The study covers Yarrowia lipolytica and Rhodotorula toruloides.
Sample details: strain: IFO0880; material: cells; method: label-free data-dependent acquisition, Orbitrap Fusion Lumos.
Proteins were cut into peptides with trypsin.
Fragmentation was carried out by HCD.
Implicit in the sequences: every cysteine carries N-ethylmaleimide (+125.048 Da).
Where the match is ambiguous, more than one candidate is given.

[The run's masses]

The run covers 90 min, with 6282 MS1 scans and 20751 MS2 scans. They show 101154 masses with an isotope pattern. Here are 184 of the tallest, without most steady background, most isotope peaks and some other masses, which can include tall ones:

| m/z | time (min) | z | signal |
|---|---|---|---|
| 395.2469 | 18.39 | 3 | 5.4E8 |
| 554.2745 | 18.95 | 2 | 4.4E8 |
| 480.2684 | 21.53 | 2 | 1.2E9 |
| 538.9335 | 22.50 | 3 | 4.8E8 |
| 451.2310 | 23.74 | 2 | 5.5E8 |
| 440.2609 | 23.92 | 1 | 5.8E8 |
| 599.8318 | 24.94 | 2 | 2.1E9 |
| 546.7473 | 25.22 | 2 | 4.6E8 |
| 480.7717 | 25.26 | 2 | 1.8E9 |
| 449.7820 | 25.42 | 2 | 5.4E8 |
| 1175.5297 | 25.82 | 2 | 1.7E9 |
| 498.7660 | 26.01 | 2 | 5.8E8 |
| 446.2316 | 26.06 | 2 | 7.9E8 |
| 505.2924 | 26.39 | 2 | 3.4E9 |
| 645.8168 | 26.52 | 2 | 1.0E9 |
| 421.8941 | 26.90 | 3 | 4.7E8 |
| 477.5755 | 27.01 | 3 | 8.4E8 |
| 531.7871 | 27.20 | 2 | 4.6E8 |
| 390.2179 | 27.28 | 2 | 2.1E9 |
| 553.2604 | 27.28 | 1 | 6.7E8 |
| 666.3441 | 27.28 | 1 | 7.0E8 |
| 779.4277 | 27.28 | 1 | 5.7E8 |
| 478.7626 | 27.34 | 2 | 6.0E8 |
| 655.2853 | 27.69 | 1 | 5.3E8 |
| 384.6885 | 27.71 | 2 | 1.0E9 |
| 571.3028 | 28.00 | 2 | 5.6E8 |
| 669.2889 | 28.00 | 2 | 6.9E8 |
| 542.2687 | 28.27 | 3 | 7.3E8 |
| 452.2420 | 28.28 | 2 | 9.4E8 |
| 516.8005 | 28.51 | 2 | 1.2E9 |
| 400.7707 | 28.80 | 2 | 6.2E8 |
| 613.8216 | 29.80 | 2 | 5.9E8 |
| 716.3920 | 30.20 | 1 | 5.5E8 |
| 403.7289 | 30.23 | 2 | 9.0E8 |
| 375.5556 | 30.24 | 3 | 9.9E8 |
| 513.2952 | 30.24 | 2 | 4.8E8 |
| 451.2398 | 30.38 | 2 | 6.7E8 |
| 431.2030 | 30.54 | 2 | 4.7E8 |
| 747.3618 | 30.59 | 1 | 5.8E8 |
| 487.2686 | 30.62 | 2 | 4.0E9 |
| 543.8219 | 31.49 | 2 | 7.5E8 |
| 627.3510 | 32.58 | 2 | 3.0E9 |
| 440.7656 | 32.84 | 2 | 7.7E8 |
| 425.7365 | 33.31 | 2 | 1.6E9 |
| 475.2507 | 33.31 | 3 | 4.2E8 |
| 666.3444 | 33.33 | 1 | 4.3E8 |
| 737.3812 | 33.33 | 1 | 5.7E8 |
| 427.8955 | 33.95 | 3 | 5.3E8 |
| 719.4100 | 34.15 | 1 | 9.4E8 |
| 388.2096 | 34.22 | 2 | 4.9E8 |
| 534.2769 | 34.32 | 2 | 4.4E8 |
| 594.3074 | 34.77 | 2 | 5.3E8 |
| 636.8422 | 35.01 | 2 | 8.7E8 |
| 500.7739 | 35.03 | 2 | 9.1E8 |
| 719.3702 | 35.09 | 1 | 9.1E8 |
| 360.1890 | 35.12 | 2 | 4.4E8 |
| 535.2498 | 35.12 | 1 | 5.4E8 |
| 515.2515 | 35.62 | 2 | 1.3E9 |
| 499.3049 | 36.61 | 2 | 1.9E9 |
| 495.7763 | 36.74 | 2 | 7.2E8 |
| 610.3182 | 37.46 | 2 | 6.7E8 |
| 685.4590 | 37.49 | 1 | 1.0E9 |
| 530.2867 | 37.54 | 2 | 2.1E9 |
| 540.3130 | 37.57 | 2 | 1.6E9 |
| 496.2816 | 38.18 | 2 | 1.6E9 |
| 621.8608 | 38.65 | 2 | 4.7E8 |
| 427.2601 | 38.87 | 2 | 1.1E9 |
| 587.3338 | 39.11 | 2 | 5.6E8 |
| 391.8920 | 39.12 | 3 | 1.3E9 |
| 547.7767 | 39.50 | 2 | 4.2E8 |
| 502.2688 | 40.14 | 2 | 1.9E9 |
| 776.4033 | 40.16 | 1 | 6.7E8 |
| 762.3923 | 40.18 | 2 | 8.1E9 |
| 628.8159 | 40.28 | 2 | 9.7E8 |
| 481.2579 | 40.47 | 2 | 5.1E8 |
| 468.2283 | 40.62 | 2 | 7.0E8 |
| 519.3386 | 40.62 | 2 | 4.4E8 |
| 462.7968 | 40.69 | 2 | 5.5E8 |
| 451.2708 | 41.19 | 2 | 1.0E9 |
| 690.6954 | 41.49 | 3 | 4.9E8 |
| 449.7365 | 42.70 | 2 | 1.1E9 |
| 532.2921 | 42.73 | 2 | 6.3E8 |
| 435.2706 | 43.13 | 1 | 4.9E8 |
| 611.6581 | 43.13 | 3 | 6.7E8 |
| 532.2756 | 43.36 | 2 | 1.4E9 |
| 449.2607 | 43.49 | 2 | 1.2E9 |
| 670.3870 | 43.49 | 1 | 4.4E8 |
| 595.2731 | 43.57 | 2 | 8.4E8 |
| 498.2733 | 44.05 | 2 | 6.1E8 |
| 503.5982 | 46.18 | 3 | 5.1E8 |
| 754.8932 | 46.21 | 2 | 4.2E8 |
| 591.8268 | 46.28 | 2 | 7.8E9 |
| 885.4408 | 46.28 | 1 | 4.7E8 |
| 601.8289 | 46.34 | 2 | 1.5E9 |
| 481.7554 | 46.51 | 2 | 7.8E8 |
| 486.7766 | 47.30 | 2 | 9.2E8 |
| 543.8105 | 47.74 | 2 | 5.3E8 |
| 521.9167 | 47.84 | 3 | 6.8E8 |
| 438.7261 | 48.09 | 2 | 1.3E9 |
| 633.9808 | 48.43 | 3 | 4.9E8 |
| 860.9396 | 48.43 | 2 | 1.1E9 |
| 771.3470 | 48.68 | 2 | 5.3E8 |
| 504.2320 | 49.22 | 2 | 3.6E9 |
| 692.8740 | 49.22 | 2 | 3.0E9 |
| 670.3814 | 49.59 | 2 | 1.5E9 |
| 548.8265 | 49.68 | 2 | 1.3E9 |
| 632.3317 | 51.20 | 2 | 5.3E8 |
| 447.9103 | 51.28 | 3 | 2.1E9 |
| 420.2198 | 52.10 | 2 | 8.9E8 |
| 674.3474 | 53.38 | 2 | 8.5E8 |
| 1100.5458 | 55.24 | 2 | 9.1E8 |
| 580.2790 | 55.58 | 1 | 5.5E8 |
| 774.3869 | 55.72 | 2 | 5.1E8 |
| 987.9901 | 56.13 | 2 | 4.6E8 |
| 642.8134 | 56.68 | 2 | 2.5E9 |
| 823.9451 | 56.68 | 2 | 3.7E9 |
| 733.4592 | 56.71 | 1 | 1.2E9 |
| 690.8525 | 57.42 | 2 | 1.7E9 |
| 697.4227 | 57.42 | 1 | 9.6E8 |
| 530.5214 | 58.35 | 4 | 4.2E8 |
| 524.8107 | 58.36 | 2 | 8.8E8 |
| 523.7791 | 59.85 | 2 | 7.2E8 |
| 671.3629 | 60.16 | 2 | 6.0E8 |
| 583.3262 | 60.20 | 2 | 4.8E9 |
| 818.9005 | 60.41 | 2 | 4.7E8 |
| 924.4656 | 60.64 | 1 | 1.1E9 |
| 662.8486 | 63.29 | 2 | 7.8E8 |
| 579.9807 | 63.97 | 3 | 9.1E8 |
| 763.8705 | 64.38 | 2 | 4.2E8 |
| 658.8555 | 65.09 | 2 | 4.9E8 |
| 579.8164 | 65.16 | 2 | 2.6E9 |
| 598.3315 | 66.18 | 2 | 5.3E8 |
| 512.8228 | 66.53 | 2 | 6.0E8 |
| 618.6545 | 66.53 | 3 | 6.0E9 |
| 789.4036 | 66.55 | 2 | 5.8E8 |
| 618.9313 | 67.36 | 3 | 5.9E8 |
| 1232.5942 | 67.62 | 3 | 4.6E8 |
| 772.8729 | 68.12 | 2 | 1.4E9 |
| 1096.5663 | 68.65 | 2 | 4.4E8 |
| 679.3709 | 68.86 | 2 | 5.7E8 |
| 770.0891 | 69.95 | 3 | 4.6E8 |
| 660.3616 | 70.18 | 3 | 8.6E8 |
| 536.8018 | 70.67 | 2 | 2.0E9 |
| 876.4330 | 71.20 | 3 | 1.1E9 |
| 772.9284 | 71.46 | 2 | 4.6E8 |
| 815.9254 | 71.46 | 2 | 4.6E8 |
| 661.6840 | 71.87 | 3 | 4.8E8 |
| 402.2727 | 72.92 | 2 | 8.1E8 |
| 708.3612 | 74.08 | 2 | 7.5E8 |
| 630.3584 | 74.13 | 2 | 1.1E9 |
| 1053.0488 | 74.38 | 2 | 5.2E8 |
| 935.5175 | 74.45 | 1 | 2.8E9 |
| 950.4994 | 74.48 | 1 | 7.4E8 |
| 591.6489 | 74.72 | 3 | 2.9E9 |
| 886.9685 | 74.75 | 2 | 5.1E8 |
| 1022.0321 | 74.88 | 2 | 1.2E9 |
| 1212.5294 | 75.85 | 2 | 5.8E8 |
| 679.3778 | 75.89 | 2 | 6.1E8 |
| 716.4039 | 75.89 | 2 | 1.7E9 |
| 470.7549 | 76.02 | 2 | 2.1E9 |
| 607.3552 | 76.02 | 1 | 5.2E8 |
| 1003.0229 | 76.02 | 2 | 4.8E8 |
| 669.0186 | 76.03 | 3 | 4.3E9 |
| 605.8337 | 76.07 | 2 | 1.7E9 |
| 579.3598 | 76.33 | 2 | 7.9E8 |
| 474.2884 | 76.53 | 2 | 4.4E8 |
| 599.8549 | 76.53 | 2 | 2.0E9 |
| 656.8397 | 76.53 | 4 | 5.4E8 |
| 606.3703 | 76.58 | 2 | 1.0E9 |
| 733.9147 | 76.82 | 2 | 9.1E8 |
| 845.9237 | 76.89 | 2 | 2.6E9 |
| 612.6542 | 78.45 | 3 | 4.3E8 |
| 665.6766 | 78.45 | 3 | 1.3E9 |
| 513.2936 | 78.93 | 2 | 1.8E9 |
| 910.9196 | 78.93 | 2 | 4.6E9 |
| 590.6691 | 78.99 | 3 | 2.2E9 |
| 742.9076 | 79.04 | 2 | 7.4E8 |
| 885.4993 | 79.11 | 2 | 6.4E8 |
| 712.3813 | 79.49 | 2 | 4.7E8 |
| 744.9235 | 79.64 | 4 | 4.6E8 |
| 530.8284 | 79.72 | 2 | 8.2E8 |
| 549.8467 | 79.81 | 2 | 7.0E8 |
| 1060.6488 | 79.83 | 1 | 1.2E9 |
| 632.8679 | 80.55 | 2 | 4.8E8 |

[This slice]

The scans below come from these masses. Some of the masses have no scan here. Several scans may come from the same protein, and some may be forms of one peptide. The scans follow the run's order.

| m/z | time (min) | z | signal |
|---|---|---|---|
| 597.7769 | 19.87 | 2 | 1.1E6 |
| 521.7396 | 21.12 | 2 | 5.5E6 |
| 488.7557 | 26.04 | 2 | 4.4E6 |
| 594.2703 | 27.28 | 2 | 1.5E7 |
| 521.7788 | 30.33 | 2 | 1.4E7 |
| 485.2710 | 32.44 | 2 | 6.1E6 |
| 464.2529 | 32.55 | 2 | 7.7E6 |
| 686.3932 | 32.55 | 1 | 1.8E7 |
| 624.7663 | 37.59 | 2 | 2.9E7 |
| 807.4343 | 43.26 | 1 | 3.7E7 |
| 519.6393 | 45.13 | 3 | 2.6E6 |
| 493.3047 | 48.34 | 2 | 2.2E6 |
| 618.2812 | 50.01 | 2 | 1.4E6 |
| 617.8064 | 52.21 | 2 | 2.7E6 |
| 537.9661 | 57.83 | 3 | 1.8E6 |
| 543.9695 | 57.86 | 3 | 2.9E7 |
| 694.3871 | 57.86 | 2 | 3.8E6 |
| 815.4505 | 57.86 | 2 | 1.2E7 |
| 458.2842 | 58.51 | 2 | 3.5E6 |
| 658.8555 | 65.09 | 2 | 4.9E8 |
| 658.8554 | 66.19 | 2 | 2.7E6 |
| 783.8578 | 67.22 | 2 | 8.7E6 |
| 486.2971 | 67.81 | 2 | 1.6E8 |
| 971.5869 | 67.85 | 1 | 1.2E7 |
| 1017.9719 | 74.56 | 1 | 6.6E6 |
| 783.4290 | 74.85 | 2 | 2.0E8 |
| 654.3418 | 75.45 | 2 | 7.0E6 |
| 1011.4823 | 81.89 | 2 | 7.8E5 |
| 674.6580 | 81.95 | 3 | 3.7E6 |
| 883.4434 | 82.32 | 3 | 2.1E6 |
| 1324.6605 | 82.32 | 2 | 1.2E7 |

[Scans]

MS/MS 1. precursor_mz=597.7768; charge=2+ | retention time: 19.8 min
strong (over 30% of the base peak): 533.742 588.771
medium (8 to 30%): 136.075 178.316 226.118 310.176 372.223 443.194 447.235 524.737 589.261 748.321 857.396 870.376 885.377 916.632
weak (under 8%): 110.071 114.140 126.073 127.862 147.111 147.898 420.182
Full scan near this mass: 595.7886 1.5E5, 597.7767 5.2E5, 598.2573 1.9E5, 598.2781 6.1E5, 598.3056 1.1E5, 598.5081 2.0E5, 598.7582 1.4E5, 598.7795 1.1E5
Labelled peaks: nothing assigned
Interpretation: unknown

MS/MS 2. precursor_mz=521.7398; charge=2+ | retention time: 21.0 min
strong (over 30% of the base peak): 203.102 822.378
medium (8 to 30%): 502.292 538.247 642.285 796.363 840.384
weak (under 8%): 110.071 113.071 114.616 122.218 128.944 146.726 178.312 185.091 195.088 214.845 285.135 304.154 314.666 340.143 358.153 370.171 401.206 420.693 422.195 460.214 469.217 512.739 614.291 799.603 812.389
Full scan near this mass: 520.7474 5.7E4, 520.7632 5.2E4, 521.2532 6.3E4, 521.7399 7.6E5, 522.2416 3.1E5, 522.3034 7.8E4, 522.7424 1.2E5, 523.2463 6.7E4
Labelled peaks: 110.071 = Imm-H, 185.091 = y2-H2O, 195.088 = int(HG), 203.102 = y2, 285.135 = b2, 304.154 = y3, 358.153 = int(HGY), 370.171 = b6++, 401.206 = y4, 420.693 = b7++, 422.195 = b3, 460.214 = b8-H2O++, 469.217 = b8++, 512.739 = prec-H2O++, 642.285 = b5, 812.389 = a7, 822.378 = b7-H2O, 840.384 = b7
Interpretation: FHHGYPTPS
Reliability: almost certain, 99%
From: Amine oxidase domain-containing protein (AAT19DRAFT_10370, A0A2T0A0I1)

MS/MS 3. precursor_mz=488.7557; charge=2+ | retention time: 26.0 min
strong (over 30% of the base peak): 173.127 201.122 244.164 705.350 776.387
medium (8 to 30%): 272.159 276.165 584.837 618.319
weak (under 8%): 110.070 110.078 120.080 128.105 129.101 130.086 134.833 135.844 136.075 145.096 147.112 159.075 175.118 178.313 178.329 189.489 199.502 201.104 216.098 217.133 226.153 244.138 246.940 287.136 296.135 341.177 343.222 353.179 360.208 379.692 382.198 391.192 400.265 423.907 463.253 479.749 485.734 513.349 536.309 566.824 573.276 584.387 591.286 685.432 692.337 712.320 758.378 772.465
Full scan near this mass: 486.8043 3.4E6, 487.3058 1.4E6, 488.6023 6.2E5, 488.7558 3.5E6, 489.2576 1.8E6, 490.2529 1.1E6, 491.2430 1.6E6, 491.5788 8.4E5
Labelled peaks: 159.075 = int(AS), 173.127 = a2, 175.118 = y1, 201.122 = b2, 216.098 = int(SQ), 244.164 = a3, 272.159 = b3, 276.165 = y2, 287.136 = int(ASQ), 341.177 = b4-H2O, 353.179 = y6++, 379.692 = y7-H2O++, 391.192 = y3, 479.749 = prec-H2O++, 618.319 = y5, 705.350 = y6, 758.378 = y7-H2O, 776.387 = y7
Interpretation: SLASQVDTR
Reliability: almost certain, 99%
From: biotin synthase (RHTO0S_03e03840g, A0A061ALU0)

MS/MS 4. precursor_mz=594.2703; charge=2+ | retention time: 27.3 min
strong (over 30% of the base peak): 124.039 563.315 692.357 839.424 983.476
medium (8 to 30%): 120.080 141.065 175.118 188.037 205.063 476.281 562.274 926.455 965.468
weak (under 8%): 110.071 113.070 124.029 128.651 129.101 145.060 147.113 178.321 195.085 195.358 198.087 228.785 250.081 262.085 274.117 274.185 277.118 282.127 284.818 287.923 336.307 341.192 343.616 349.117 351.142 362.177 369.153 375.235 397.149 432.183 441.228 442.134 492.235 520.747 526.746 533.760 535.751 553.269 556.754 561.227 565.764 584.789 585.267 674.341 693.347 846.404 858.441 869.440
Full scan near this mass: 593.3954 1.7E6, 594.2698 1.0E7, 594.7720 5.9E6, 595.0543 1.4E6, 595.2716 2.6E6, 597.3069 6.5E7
Labelled peaks: 120.080 = Imm-F, 141.065 = b2-CH4SO, 145.060 = int(GS), 175.118 = y1, 198.087 = b3-CH4SO, 205.063 = b2, 262.085 = b3, 274.185 = y2, 277.118 = int(FE), 349.117 = b4, 375.235 = y3, 476.281 = y4, 492.235 = y9++, 533.760 = y10-CH4SO++, 556.754 = y10-H2O++, 561.227 = b6-CH4SO, 562.274 = prec-CH4SO++, 563.315 = y5, 565.764 = y10++, 585.267 = prec-H2O++, 674.341 = y6-H2O, 692.357 = y6, 839.424 = y7, 926.455 = y8, 965.468 = y9-H2O, 983.476 = y9
Interpretation: GM[+15.9949]GSFESTTVR
Reliability: almost certain, 99%
From: biotin synthase (RHTO0S_03e03840g, A0A061ALU0)

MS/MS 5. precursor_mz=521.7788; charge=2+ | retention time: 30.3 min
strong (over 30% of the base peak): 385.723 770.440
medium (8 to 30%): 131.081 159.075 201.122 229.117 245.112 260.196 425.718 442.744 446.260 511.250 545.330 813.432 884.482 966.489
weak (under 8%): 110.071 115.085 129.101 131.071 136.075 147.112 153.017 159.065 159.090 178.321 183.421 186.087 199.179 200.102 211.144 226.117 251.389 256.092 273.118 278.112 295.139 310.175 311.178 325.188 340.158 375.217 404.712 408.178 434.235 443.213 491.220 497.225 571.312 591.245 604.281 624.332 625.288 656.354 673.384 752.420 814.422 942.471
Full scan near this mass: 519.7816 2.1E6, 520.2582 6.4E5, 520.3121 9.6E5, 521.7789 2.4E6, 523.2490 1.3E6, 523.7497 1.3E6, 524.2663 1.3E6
Labelled peaks: 129.101 = y1-H2O, 131.081 = a2, 147.112 = y1, 159.075 = b2, 186.087 = int(AN), 201.122 = int(DL-CO), 226.117 = int(PQ), 229.117 = int(DL), 256.092 = b3-NH3, 260.196 = y2, 273.118 = b3, 325.188 = int(PQV), 340.158 = int(NPQ), 375.217 = y3, 385.723 = y7++, 434.235 = y8-NH3++, 442.744 = y8++, 446.260 = y4, 511.250 = int(PQVAD), 545.330 = y5, 624.332 = int(PQVADL), 656.354 = y6-NH3, 673.384 = y6, 752.420 = y7-H2O, 770.440 = y7, 884.482 = y8
Interpretation: SANPQVADLK
Reliability: almost certain, 99%
From: histidine kinase (FGENESH: predicted gene_11.303, A0A0K3CRZ3)

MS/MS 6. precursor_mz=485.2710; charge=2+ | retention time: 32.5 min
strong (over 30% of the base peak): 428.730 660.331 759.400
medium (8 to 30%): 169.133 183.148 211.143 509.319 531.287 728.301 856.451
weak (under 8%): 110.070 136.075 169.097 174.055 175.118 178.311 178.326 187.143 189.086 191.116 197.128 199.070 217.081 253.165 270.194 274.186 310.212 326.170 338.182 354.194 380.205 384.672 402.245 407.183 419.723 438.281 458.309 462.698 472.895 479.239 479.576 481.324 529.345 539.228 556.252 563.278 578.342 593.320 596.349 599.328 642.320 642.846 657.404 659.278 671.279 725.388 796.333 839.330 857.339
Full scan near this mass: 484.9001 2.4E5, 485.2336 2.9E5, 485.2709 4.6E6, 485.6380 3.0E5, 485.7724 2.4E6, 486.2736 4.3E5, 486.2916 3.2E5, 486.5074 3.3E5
Labelled peaks: 169.133 = int(PV-CO), 175.118 = y1, 183.148 = a2, 197.128 = int(PV), 211.143 = b2, 274.186 = y2, 310.212 = b3, 326.170 = int(PVE), 380.205 = y6++, 402.245 = y3, 419.723 = y7-H2O++, 428.730 = y7++, 531.287 = y4, 642.320 = y5-H2O, 660.331 = y5, 759.400 = y6, 856.451 = y7
Interpretation: LPVEEQVR
Reliability: almost certain, 99%
From: Amine oxidase domain-containing protein (AAT19DRAFT_10370, A0A2T0A0I1)

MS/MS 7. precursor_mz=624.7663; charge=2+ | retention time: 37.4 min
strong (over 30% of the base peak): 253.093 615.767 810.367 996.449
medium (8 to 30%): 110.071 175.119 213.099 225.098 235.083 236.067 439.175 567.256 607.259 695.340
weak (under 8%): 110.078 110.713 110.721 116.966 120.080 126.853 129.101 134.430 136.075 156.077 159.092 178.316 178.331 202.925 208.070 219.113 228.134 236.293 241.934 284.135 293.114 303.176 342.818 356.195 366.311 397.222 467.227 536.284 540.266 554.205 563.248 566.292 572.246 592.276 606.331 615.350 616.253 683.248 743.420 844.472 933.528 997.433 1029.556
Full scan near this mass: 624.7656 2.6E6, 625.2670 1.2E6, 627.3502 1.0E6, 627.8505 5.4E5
Labelled peaks: 110.071 = Imm-H, 136.075 = Imm-Y, 159.092 = Imm-W, 175.119 = y1, 225.098 = a2, 235.083 = b2-H2O, 253.093 = b2, 293.114 = int(YE), 439.175 = b3, 467.227 = y3, 554.205 = b4, 566.292 = y4, 567.256 = y8++, 615.767 = prec-H2O++, 616.253 = prec-NH3++, 683.248 = b5, 695.340 = y5, 810.367 = y6, 996.449 = y7
Interpretation: DHWDEVYER
Reliability: almost certain, 99%
From: Protein-lysine N-methyltransferase EFM4 (FGENESH: predicted gene_1.300, A0A0K3C4C4)

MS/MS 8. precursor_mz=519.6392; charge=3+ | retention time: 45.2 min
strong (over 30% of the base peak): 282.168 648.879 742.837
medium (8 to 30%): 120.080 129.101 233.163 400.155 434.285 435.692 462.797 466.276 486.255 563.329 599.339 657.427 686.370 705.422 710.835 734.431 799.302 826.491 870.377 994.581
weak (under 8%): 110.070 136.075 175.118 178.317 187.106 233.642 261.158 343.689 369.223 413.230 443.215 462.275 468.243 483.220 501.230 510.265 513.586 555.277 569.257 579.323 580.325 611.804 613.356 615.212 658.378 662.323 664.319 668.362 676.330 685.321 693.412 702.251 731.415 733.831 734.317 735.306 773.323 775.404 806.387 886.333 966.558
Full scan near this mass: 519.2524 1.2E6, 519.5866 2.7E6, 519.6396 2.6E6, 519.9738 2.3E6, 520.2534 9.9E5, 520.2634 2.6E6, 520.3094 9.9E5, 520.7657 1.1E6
Labelled peaks: 120.080 = Imm-F, 175.118 = y1, 233.163 = a2, 233.642 = y4++, 261.158 = b2, 282.168 = y5++, 369.223 = y3, 462.275 = b9++, 466.276 = y4, 563.329 = y5, 613.356 = y12++, 648.879 = y13++, 705.422 = y14++, 731.415 = y7, 826.491 = b8, 994.581 = b10
Interpretation: FIAGRPIAPAPPPPR
Reliability: almost certain, 99%
From: FGENESH: predicted gene_16.2 protein (FGENESH: predicted gene_16.2, A0A0K3CRI9)

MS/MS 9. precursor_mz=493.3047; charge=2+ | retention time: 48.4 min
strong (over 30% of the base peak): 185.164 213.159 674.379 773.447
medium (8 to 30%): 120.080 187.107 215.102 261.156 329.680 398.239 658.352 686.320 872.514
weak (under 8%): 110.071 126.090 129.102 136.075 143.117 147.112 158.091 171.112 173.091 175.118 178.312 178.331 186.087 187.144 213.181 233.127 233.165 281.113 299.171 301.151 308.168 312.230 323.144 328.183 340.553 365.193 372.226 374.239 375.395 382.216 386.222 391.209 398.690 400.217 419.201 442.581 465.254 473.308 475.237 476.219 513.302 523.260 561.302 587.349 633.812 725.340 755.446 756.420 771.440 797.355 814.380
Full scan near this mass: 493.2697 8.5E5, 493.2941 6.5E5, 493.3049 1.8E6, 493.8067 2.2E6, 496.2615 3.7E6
Labelled peaks: 129.102 = y1-H2O, 147.112 = y1, 185.164 = a2, 187.107 = int(VS), 213.159 = b2, 261.156 = y2, 301.151 = int(VSN), 312.230 = b3, 374.239 = y3, 400.217 = int(VVSN), 473.308 = y4, 513.302 = b5, 587.349 = y5, 674.379 = y6, 755.446 = y7-H2O, 756.420 = y7-NH3, 773.447 = y7, 872.514 = y8
Interpretation: LVVSNVLNK
Reliability: almost certain, 99%
From: Amine oxidase domain-containing protein (AAT19DRAFT_10370, A0A2T0A0I1)

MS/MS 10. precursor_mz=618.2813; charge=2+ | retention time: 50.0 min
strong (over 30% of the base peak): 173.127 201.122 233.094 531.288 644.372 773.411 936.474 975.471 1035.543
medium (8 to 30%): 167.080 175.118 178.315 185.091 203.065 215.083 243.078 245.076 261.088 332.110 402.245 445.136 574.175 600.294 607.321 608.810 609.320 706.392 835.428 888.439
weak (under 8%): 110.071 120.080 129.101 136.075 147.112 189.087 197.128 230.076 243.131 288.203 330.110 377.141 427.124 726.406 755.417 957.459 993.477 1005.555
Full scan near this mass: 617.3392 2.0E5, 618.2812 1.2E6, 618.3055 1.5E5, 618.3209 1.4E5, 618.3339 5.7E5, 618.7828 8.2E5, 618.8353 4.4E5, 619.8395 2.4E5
Labelled peaks: 175.118 = y1, 203.065 = int(SD), 233.094 = a2, 243.078 = b2-H2O, 245.076 = int(DE), 261.088 = b2, 288.203 = y2, 330.110 = b3-H2O, 332.110 = int(SDE), 402.245 = y3, 445.136 = b4-H2O, 531.288 = y4, 574.175 = b5-H2O, 644.372 = y5, 773.411 = y6, 888.439 = y7, 957.459 = y8-H2O, 975.471 = y8
Interpretation: EMSDELENLR
Reliability: almost certain, 99%
From: Amine oxidase domain-containing protein (AAT19DRAFT_10370, A0A2T0A0I1)

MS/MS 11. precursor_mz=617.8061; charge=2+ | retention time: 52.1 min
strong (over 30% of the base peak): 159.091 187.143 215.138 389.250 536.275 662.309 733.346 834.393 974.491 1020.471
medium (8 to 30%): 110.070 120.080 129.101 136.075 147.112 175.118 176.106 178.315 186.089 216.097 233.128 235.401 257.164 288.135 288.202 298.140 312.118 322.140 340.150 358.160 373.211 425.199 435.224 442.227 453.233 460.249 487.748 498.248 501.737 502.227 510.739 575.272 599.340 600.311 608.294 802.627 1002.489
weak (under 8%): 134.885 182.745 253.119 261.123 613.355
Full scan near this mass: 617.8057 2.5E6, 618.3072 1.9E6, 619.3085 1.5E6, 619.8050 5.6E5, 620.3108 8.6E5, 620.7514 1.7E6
Labelled peaks: 159.091 = Imm-W, 175.118 = y1, 187.143 = a2, 215.138 = b2, 288.135 = int(WT), 288.202 = y2, 460.249 = y4, 501.737 = y9-H2O++, 502.227 = y9-NH3++, 510.739 = y9++, 575.272 = y5, 662.309 = y6, 733.346 = y7, 834.393 = y8, 1020.471 = y9
Interpretation: TLWTASDGDLR
Reliability: almost certain, 99%
From: Proteophosphoglycan ppg4 (AAT19DRAFT_13393, A0A2T0AEC9)

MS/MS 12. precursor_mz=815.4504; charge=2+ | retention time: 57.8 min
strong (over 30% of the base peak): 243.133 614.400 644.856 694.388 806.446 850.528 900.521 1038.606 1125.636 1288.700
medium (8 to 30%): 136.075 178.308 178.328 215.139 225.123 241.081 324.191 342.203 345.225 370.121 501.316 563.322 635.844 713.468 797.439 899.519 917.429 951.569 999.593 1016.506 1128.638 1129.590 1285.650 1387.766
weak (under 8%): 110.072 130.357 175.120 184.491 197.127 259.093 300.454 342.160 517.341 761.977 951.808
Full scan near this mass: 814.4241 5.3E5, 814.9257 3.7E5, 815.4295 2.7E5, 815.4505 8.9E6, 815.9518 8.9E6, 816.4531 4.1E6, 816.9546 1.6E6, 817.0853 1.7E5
Labelled peaks: 110.072 = Imm-H, 136.075 = Imm-Y, 175.120 = y1, 215.139 = a2, 225.123 = b2-H2O, 243.133 = b2, 324.191 = b3-H2O, 342.203 = b3, 345.225 = y3, 501.316 = y5, 563.322 = y11++, 614.400 = y6, 635.844 = y12-H2O++, 644.856 = y12++, 694.388 = y13++, 713.468 = y7, 806.446 = prec-H2O++, 850.528 = y8, 917.429 = b8, 951.569 = y9, 1016.506 = b9, 1038.606 = y10, 1125.636 = y11, 1129.590 = b10, 1288.700 = y12, 1387.766 = y13
Interpretation: ELVYSSTHVIGVGIR
Reliability: almost certain, 99%
From: Amine oxidase domain-containing protein (AAT19DRAFT_10370, A0A2T0A0I1)

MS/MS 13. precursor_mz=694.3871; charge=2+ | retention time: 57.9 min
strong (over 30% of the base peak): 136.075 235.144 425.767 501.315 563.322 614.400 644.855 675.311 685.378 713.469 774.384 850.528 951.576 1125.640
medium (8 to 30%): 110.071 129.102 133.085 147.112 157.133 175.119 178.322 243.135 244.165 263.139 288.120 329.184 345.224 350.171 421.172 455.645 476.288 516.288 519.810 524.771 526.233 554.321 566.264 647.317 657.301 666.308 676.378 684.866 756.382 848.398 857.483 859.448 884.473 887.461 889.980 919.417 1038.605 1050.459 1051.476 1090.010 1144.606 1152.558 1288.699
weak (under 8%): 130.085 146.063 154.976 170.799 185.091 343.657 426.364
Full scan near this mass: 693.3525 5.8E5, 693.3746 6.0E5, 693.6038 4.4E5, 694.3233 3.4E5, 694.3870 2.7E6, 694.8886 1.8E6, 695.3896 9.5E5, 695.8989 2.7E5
Relative to scan 12, this peptide measures about 242.13 Da lighter. The two peak together, so the shorter may have broken off the longer in the ion source. The peaks in common include scan 12's y7, y8, y9, y10, y11, y11++, y12 and y12++. Moved by the same mass: that scan's b8 to 675.311 (b6 here), b9 to 774.384 (b7 here), b10 to 887.461 (b8 here).
Labelled peaks: 110.071 = Imm-H, 136.075 = Imm-Y, 175.119 = y1, 235.144 = a2, 263.139 = b2, 345.224 = y3, 350.171 = b3, 425.767 = y8++, 476.288 = y9++, 501.315 = y5, 519.810 = y10++, 554.321 = y11-H2O++, 563.322 = y11++, 614.400 = y6, 644.855 = y12++, 647.317 = a6, 657.301 = b6-H2O, 675.311 = b6, 685.378 = prec-H2O++, 713.469 = y7, 774.384 = b7, 850.528 = y8, 887.461 = b8, 951.576 = y9, 1038.605 = y10, 1125.640 = y11, 1288.699 = y12
Interpretation: VYSSTHVIGVGIR
Reliability: almost certain, 99%
From: Amine oxidase domain-containing protein (AAT19DRAFT_10370, A0A2T0A0I1)

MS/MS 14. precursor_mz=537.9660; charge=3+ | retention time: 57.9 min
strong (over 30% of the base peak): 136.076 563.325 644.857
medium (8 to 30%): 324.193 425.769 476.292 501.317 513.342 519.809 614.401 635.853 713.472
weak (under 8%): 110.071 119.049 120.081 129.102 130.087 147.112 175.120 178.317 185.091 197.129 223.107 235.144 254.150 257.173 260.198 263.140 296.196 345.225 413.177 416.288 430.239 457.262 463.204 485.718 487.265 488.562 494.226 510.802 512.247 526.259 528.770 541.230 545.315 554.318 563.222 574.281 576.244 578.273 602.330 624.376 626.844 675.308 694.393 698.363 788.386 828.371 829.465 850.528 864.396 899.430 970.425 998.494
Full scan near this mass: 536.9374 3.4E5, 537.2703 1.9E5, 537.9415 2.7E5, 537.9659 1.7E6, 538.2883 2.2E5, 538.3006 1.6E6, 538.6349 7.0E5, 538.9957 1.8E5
Compared with scan 12, the neutral mass is about 18.01 Da lighter. Shared peaks include scan 12's y3, y5, y6, y7, y8, y11++, y12++ and y13++. Moved by the same mass: scan 12's b3 to 324.193, b8 to 899.430, b9 to 998.494.
Labelled peaks: 110.071 = Imm-H, 136.076 = Imm-Y, 175.120 = y1, 197.129 = a2, 235.144 = int(VY-CO), 263.140 = int(VY), 296.196 = a3, 324.193 = b3, 345.225 = y3, 413.177 = int(SSTH), 425.769 = y8++, 430.239 = y12+++, 476.292 = y9++, 501.317 = y5, 510.802 = y10-H2O++, 519.809 = y10++, 554.318 = y11-H2O++, 563.325 = y11++, 614.401 = y6, 635.853 = y12-H2O++, 644.857 = y12++, 694.393 = y13++, 713.472 = y7, 850.528 = y8, 899.430 = b8, 998.494 = b9
Interpretation: [-18.0106]-ELVYSSTHVIGVGIR
Reliability: more likely than not, 75%
From: Amine oxidase domain-containing protein (AAT19DRAFT_10370, A0A2T0A0I1), if the peptide is right

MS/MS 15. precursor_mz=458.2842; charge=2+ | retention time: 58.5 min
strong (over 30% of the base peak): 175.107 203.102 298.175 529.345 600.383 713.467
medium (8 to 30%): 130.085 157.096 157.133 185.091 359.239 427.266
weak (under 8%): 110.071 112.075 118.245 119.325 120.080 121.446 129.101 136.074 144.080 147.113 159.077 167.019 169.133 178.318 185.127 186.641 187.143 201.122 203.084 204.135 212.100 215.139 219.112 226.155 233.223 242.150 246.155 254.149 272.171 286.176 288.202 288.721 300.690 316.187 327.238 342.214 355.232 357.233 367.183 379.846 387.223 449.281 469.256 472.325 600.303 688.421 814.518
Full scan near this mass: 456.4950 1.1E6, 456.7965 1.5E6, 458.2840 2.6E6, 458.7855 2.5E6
Labelled peaks: 157.133 = int(LA-CO), 175.107 = a2, 185.091 = b2-H2O, 185.127 = int(LA), 187.143 = int(TL-CO), 203.102 = b2, 215.139 = int(TL), 242.150 = int(LAG), 246.155 = y2, 286.176 = int(TLA), 298.175 = b3-H2O, 300.690 = y6++, 316.187 = b3, 342.214 = y3-NH3, 355.232 = int(LAGI), 357.233 = y7++, 359.239 = y3, 387.223 = b4, 449.281 = prec-H2O++, 472.325 = y4, 529.345 = y5, 600.383 = y6, 713.467 = y7, 814.518 = y8
Interpretation: TTLAGILAR
Reliability: almost certain, 99%
From: histidine kinase (FGENESH: predicted gene_11.303, A0A0K3CRZ3)

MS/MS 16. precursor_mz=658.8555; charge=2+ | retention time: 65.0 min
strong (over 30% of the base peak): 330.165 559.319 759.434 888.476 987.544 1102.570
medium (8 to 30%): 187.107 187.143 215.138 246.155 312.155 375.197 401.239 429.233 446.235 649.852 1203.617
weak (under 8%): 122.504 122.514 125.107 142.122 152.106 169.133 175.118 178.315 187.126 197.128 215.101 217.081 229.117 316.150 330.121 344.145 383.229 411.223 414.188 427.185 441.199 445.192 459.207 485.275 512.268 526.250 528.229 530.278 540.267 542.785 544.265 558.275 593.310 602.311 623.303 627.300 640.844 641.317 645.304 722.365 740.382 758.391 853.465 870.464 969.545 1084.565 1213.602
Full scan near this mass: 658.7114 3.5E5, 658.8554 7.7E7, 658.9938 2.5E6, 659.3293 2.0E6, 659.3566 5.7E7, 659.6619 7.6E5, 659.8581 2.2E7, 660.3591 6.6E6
Labelled peaks: 175.118 = y1, 187.107 = int(DV-CO), 187.143 = a2, 197.128 = b2-H2O, 215.101 = int(DV), 215.138 = b2, 217.081 = int(TD), 229.117 = int(VE), 246.155 = y2, 312.155 = b3-H2O, 316.150 = int(TDV), 330.165 = b3, 344.145 = int(DVE), 375.197 = y3, 401.239 = a4, 411.223 = b4-H2O, 429.233 = b4, 445.192 = int(TDVE), 446.235 = y4, 485.275 = y9-H2O++, 530.278 = a5, 540.267 = b5-H2O, 542.785 = y10-H2O++, 558.275 = b5, 559.319 = y5, 593.310 = y11-H2O++, 602.311 = y11++, 641.317 = b6-H2O, 649.852 = prec-H2O++, 740.382 = b7-H2O, 758.391 = b7, 759.434 = y7, 853.465 = b8-H2O, 870.464 = y8-H2O, 888.476 = y8, 987.544 = y9, 1084.565 = y10-H2O, 1102.570 = y10, 1203.617 = y11
Interpretation: LTDVETVLAEAR
Reliability: almost certain, 99%
From: biotin synthase (RHTO0S_03e03840g, A0A061ALU0)

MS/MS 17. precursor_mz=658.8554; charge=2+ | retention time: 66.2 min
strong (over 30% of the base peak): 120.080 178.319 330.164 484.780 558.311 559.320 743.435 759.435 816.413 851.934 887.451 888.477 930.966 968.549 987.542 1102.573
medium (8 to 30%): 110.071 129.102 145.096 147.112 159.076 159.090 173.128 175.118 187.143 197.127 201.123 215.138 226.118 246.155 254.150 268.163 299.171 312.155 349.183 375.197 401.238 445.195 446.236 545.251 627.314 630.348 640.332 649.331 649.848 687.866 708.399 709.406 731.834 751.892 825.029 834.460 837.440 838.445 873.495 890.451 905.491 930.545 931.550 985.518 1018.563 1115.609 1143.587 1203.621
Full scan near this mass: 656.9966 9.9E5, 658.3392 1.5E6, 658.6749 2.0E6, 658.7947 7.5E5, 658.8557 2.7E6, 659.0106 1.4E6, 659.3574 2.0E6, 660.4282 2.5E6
The same precursor as scan 16. Shared peaks include scan 16's y3, y4, y5, y7, y8, y9, y10 and y11.
Labelled peaks: 175.118 = y1, 187.143 = a2, 197.127 = b2-H2O, 215.138 = b2, 246.155 = y2, 312.155 = b3-H2O, 330.164 = b3, 375.197 = y3, 445.195 = int(TDVE), 446.236 = y4, 559.320 = y5, 649.848 = prec-H2O++, 759.435 = y7, 888.477 = y8, 987.542 = y9, 1102.573 = y10, 1203.621 = y11
Interpretation: LTDVETVLAEAR
Reliability: almost certain, 99%
From: biotin synthase (RHTO0S_03e03840g, A0A061ALU0)

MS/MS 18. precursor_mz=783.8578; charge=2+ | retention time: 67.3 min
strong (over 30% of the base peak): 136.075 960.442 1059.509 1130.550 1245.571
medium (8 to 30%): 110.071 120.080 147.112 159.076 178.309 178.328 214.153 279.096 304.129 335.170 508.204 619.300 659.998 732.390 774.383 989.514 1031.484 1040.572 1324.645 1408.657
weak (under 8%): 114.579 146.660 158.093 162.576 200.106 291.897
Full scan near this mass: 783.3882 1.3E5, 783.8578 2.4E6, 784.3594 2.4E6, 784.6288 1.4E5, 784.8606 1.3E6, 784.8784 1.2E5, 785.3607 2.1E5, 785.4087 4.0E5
Labelled peaks: 136.075 = Imm-Y, 158.093 = y1-NH3, 159.076 = b2, 279.096 = int(YD), 304.129 = b3-H2O, 508.204 = b5, 619.300 = y5, 732.390 = y6, 960.442 = y7, 1059.509 = y8, 1130.550 = y9, 1245.571 = y10, 1408.657 = y11
Interpretation: GTYDAVCLSDELR
Reliability: almost certain, 99%
From: Protein-lysine N-methyltransferase EFM4 (FGENESH: predicted gene_1.300, A0A0K3C4C4)

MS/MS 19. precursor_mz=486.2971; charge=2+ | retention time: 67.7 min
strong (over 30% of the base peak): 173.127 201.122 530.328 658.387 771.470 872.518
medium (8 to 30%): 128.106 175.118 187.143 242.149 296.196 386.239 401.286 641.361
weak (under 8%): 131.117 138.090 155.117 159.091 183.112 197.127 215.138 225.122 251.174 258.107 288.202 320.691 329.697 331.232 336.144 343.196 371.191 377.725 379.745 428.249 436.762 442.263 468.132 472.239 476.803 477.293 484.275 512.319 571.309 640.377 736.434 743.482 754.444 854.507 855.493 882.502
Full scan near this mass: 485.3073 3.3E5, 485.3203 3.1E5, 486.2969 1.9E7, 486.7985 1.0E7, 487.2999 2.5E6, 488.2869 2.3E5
Labelled peaks: 173.127 = a2, 175.118 = y1, 183.112 = b2-H2O, 187.143 = int(TI-CO), 197.127 = int(TI-H2O), 201.122 = b2, 215.138 = int(TI), 242.149 = int(IQ), 258.107 = int(QE), 288.202 = y2, 296.196 = b3-H2O, 320.691 = y5-H2O++, 329.697 = y5++, 343.196 = int(TIQ), 371.191 = int(IQE), 377.725 = y6-NH3++, 386.239 = y6++, 401.286 = y3, 428.249 = y7-NH3++, 436.762 = y7++, 442.263 = b4, 472.239 = int(TIQE), 477.293 = prec-H2O++, 484.275 = int(IQEL), 512.319 = y4-H2O, 530.328 = y4, 571.309 = b5, 640.377 = y5-H2O, 641.361 = y5-NH3, 658.387 = y5, 754.444 = y6-NH3, 771.470 = y6, 854.507 = y7-H2O, 855.493 = y7-NH3, 872.518 = y7
Interpretation: VTIQELLR
Reliability: almost certain, 99%
From: biotin synthase (RHTO0S_03e03840g, A0A061ALU0)

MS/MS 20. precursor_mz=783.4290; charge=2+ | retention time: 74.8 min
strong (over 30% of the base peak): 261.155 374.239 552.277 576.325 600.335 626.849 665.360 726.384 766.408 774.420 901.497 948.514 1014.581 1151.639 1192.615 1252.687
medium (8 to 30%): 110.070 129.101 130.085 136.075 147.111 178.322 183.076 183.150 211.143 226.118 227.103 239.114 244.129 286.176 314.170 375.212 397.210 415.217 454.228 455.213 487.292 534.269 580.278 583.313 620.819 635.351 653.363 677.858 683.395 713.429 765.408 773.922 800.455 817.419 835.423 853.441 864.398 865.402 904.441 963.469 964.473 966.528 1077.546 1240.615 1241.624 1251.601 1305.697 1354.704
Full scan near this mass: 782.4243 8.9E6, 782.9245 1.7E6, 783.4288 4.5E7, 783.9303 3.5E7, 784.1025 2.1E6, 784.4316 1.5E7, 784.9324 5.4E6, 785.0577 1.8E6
Labelled peaks: 110.070 = Imm-H, 129.101 = y1-H2O, 130.085 = y1-NH3, 147.111 = y1, 183.076 = b2-H2O, 183.150 = int(LP-CO), 211.143 = int(LP), 227.103 = int(PE), 239.114 = int(TH), 244.129 = y2-NH3, 261.155 = y2, 286.176 = a3, 314.170 = b3, 374.239 = y3, 397.210 = b4-H2O, 415.217 = b4, 454.228 = int(PELN), 534.269 = b5-H2O, 552.277 = b5, 576.325 = y10++, 583.313 = y5-NH3, 600.335 = y5, 626.849 = y11++, 653.363 = b12++, 665.360 = b6, 683.395 = y12++, 766.408 = b7, 774.420 = prec-H2O++, 800.455 = y7, 835.423 = b8-H2O, 853.441 = b8, 901.497 = y8, 948.514 = b9-H2O, 966.528 = b9, 1014.581 = y9, 1151.639 = y10, 1192.615 = b11, 1252.687 = y11, 1305.697 = b12
Interpretation: [+42.0106]-SAITHLTSLPELNK
Reliability: almost certain, 99%
From: a variant or close relative of Thioredoxin (Rt10032_c08g3645, A0A511KGX9)

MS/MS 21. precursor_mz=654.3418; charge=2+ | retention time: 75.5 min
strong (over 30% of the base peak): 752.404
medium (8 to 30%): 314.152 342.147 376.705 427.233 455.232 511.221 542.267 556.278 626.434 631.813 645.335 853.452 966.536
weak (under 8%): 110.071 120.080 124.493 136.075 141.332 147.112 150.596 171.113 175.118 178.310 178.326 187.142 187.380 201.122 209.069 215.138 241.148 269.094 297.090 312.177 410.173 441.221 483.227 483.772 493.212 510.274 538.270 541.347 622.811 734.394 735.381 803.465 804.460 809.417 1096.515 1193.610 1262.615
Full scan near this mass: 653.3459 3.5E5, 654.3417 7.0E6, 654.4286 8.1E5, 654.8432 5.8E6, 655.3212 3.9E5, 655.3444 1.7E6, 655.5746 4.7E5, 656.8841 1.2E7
Labelled peaks: 110.071 = Imm-H, 175.118 = y1, 187.142 = int(LT-CO), 215.138 = int(LT), 312.177 = y2, 314.152 = a2, 342.147 = b2, 376.705 = y6++, 427.233 = y7++, 441.221 = y3, 455.232 = b3, 483.772 = y8++, 538.270 = b4-H2O, 542.267 = y4, 556.278 = b4, 645.335 = prec-H2O++, 734.394 = y6-H2O, 735.381 = y6-NH3, 752.404 = y6, 853.452 = y7, 966.536 = y8
Interpretation: CLLTPLTEHR
Reliability: almost certain, 99%
From: histidine kinase (FGENESH: predicted gene_11.303, A0A0K3CRZ3)

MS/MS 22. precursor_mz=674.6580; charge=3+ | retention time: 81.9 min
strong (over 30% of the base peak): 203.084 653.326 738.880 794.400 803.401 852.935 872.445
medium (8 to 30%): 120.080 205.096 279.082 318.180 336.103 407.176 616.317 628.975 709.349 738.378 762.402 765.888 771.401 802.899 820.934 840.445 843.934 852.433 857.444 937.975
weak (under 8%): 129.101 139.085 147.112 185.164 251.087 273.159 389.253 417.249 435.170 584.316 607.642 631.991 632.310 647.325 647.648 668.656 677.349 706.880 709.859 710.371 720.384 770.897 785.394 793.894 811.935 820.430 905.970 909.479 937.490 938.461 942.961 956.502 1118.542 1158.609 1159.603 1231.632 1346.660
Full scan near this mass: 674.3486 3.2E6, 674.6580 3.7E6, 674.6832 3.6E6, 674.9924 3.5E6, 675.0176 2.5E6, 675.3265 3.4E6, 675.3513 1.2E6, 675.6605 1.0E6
Labelled peaks: 120.080 = Imm-F, 129.101 = y1-H2O, 147.112 = y1, 251.087 = a2, 279.082 = b2, 336.103 = b3, 407.176 = a4, 435.170 = b4, 584.316 = y9-CH4SO++, 616.317 = y9++, 653.326 = prec-CH4SO+++, 668.656 = prec-H2O+++, 677.349 = y11-CH4SO++, 709.349 = y11++, 762.402 = y13-CH4SO++, 765.888 = y12++, 785.394 = y13-H2O++, 794.400 = y13++, 811.935 = y14-CH4SO++, 840.445 = y15-CH4SO++, 843.934 = y14++, 872.445 = y15++, 1118.542 = y8, 1231.632 = y9, 1346.660 = y10
Interpretation: M[+15.9949]MGVGLADLFM[+15.9949]RPYNFK
Reliability: highly likely, 85%
Alternatives: MM[+15.9949]GVGLADLFM[+15.9949]RPYNFK [less likely, 15%]
Positional isomers that this scan does not fully resolve.
From: Amine oxidase domain-containing protein (AAT19DRAFT_10370, A0A2T0A0I1)
Further peaks fit a co-eluting peptide: FGIVEGLM[+15.9949]TTVHATTATQK (3+, m/z 674.35): 205.096 = b2, 318.180 = b3, 417.249 = b4, 720.384 = y7, 857.444 = y8, 1158.609 = y11

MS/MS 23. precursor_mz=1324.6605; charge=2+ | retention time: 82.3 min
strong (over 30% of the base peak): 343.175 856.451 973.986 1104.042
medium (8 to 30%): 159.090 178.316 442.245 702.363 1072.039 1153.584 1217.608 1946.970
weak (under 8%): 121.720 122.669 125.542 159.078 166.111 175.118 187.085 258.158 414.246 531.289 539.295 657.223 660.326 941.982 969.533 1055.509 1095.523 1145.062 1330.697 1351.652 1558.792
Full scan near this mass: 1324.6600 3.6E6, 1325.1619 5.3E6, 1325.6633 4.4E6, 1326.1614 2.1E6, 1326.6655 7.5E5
Relative to scan 6, this peptide measures about 1678.78 Da heavier. Shared peaks include that scan's y1, y4, y5 and y7.
Labelled peaks: 159.090 = Imm-W, 175.118 = y1, 343.175 = b3, 414.246 = a4, 442.245 = b4, 531.289 = y4, 539.295 = b5, 660.326 = y5, 702.363 = b6, 856.451 = y7, 941.982 = y16-CH4SO++, 969.533 = y8, 973.986 = y16++, 1055.509 = y17++, 1072.039 = y18-CH4SO++, 1095.523 = y18-NH3++, 1104.042 = y18++, 1145.062 = y19-NH3++, 1153.584 = y19++, 1217.608 = y10, 1330.697 = y11, 1558.792 = y13, 1946.970 = y16
Interpretation: GVWVPYPYQNNITM[+15.9949]LPVEEQVR
Reliability: almost certain, 99%
From: Amine oxidase domain-containing protein (AAT19DRAFT_10370, A0A2T0A0I1)

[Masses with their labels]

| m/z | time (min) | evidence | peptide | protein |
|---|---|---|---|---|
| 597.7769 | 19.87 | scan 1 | no label | - |
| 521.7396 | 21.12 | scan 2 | FHHGYPTPS | Amine oxidase domain-containing protein (A0A2T0A0I1) |
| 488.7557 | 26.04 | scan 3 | SLASQVDTR | biotin synthase (A0A061ALU0) |
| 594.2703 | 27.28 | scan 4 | GM[+15.9949]GSFESTTVR | biotin synthase (A0A061ALU0) |
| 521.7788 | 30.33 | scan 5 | SANPQVADLK | histidine kinase (A0A0K3CRZ3) |
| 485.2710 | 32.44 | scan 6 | LPVEEQVR | Amine oxidase domain-containing protein (A0A2T0A0I1) |
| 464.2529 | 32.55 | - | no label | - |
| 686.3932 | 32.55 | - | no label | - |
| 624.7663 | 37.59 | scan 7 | DHWDEVYER | Protein-lysine N-methyltransferase EFM4 (A0A0K3C4C4) |
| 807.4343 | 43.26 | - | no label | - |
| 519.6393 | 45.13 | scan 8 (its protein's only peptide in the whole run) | FIAGRPIAPAPPPPR | FGENESH: predicted gene_16.2 protein (A0A0K3CRI9) (rests on one peptide) |
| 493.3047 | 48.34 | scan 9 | LVVSNVLNK | Amine oxidase domain-containing protein (A0A2T0A0I1) |
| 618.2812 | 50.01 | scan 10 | EMSDELENLR | Amine oxidase domain-containing protein (A0A2T0A0I1) |
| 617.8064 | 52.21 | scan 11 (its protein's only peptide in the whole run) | TLWTASDGDLR | Proteophosphoglycan ppg4 (A0A2T0AEC9) (rests on one peptide) |
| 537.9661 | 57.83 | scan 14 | [-18.0106]-ELVYSSTHVIGVGIR (uncertain) | Amine oxidase domain-containing protein (A0A2T0A0I1), if the peptide is right |
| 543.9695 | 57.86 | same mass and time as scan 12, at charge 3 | ELVYSSTHVIGVGIR | Amine oxidase domain-containing protein (A0A2T0A0I1) |
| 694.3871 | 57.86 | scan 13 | VYSSTHVIGVGIR | Amine oxidase domain-containing protein (A0A2T0A0I1) |
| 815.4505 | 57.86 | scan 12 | ELVYSSTHVIGVGIR | Amine oxidase domain-containing protein (A0A2T0A0I1) |
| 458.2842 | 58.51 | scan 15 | TTLAGILAR | histidine kinase (A0A0K3CRZ3) |
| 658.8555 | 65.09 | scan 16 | LTDVETVLAEAR | biotin synthase (A0A061ALU0) |
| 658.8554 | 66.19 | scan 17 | LTDVETVLAEAR | biotin synthase (A0A061ALU0) |
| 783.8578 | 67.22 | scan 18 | GTYDAVCLSDELR | Protein-lysine N-methyltransferase EFM4 (A0A0K3C4C4) |
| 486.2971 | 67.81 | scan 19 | VTIQELLR | biotin synthase (A0A061ALU0) |
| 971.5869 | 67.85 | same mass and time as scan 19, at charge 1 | VTIQELLR | biotin synthase (A0A061ALU0) |
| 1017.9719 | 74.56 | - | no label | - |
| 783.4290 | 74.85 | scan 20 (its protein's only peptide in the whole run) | [+42.0106]-SAITHLTSLPELNK | a variant or close relative of Thioredoxin (A0A511KGX9) (rests on one peptide) |
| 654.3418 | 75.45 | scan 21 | CLLTPLTEHR | histidine kinase (A0A0K3CRZ3) |
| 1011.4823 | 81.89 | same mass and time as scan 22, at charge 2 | M[+15.9949]MGVGLADLFM[+15.9949]RPYNFK (site uncertain) | Amine oxidase domain-containing protein (A0A2T0A0I1) |
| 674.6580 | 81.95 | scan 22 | M[+15.9949]MGVGLADLFM[+15.9949]RPYNFK (site uncertain) | Amine oxidase domain-containing protein (A0A2T0A0I1) |
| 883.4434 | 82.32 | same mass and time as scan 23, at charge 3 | GVWVPYPYQNNITM[+15.9949]LPVEEQVR | Amine oxidase domain-containing protein (A0A2T0A0I1) |
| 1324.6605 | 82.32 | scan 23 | GVWVPYPYQNNITM[+15.9949]LPVEEQVR | Amine oxidase domain-containing protein (A0A2T0A0I1) |

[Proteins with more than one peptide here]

- Scans 2, 6, 9, 10, 12, 13, 22 and 23: 8 peptides of Amine oxidase domain-containing protein (AAT19DRAFT_10370, A0A2T0A0I1). These scans cover residues 101-122, 151-167, 192-200, 276-285, 290-304 and 419-427 of its 502 residues. Scan 14 may belong here too.
- Scans 3, 4, 16, 17 and 19: 4 peptides of biotin synthase (RHTO0S_03e03840g, A0A061ALU0). These scans cover residues 41-49, 122-133, 287-294 and 361-371 of its 410 residues.
- Scans 5, 15 and 21: 3 peptides of histidine kinase (FGENESH: predicted gene_11.303, A0A0K3CRZ3). These scans cover residues 698-706, 1135-1144 and 1511-1520 of its 1632 residues.
- Scans 7 and 18: 2 peptides of Protein-lysine N-methyltransferase EFM4 (FGENESH: predicted gene_1.300, A0A0K3C4C4). These scans cover residues 34-42 and 167-179 of its 254 residues.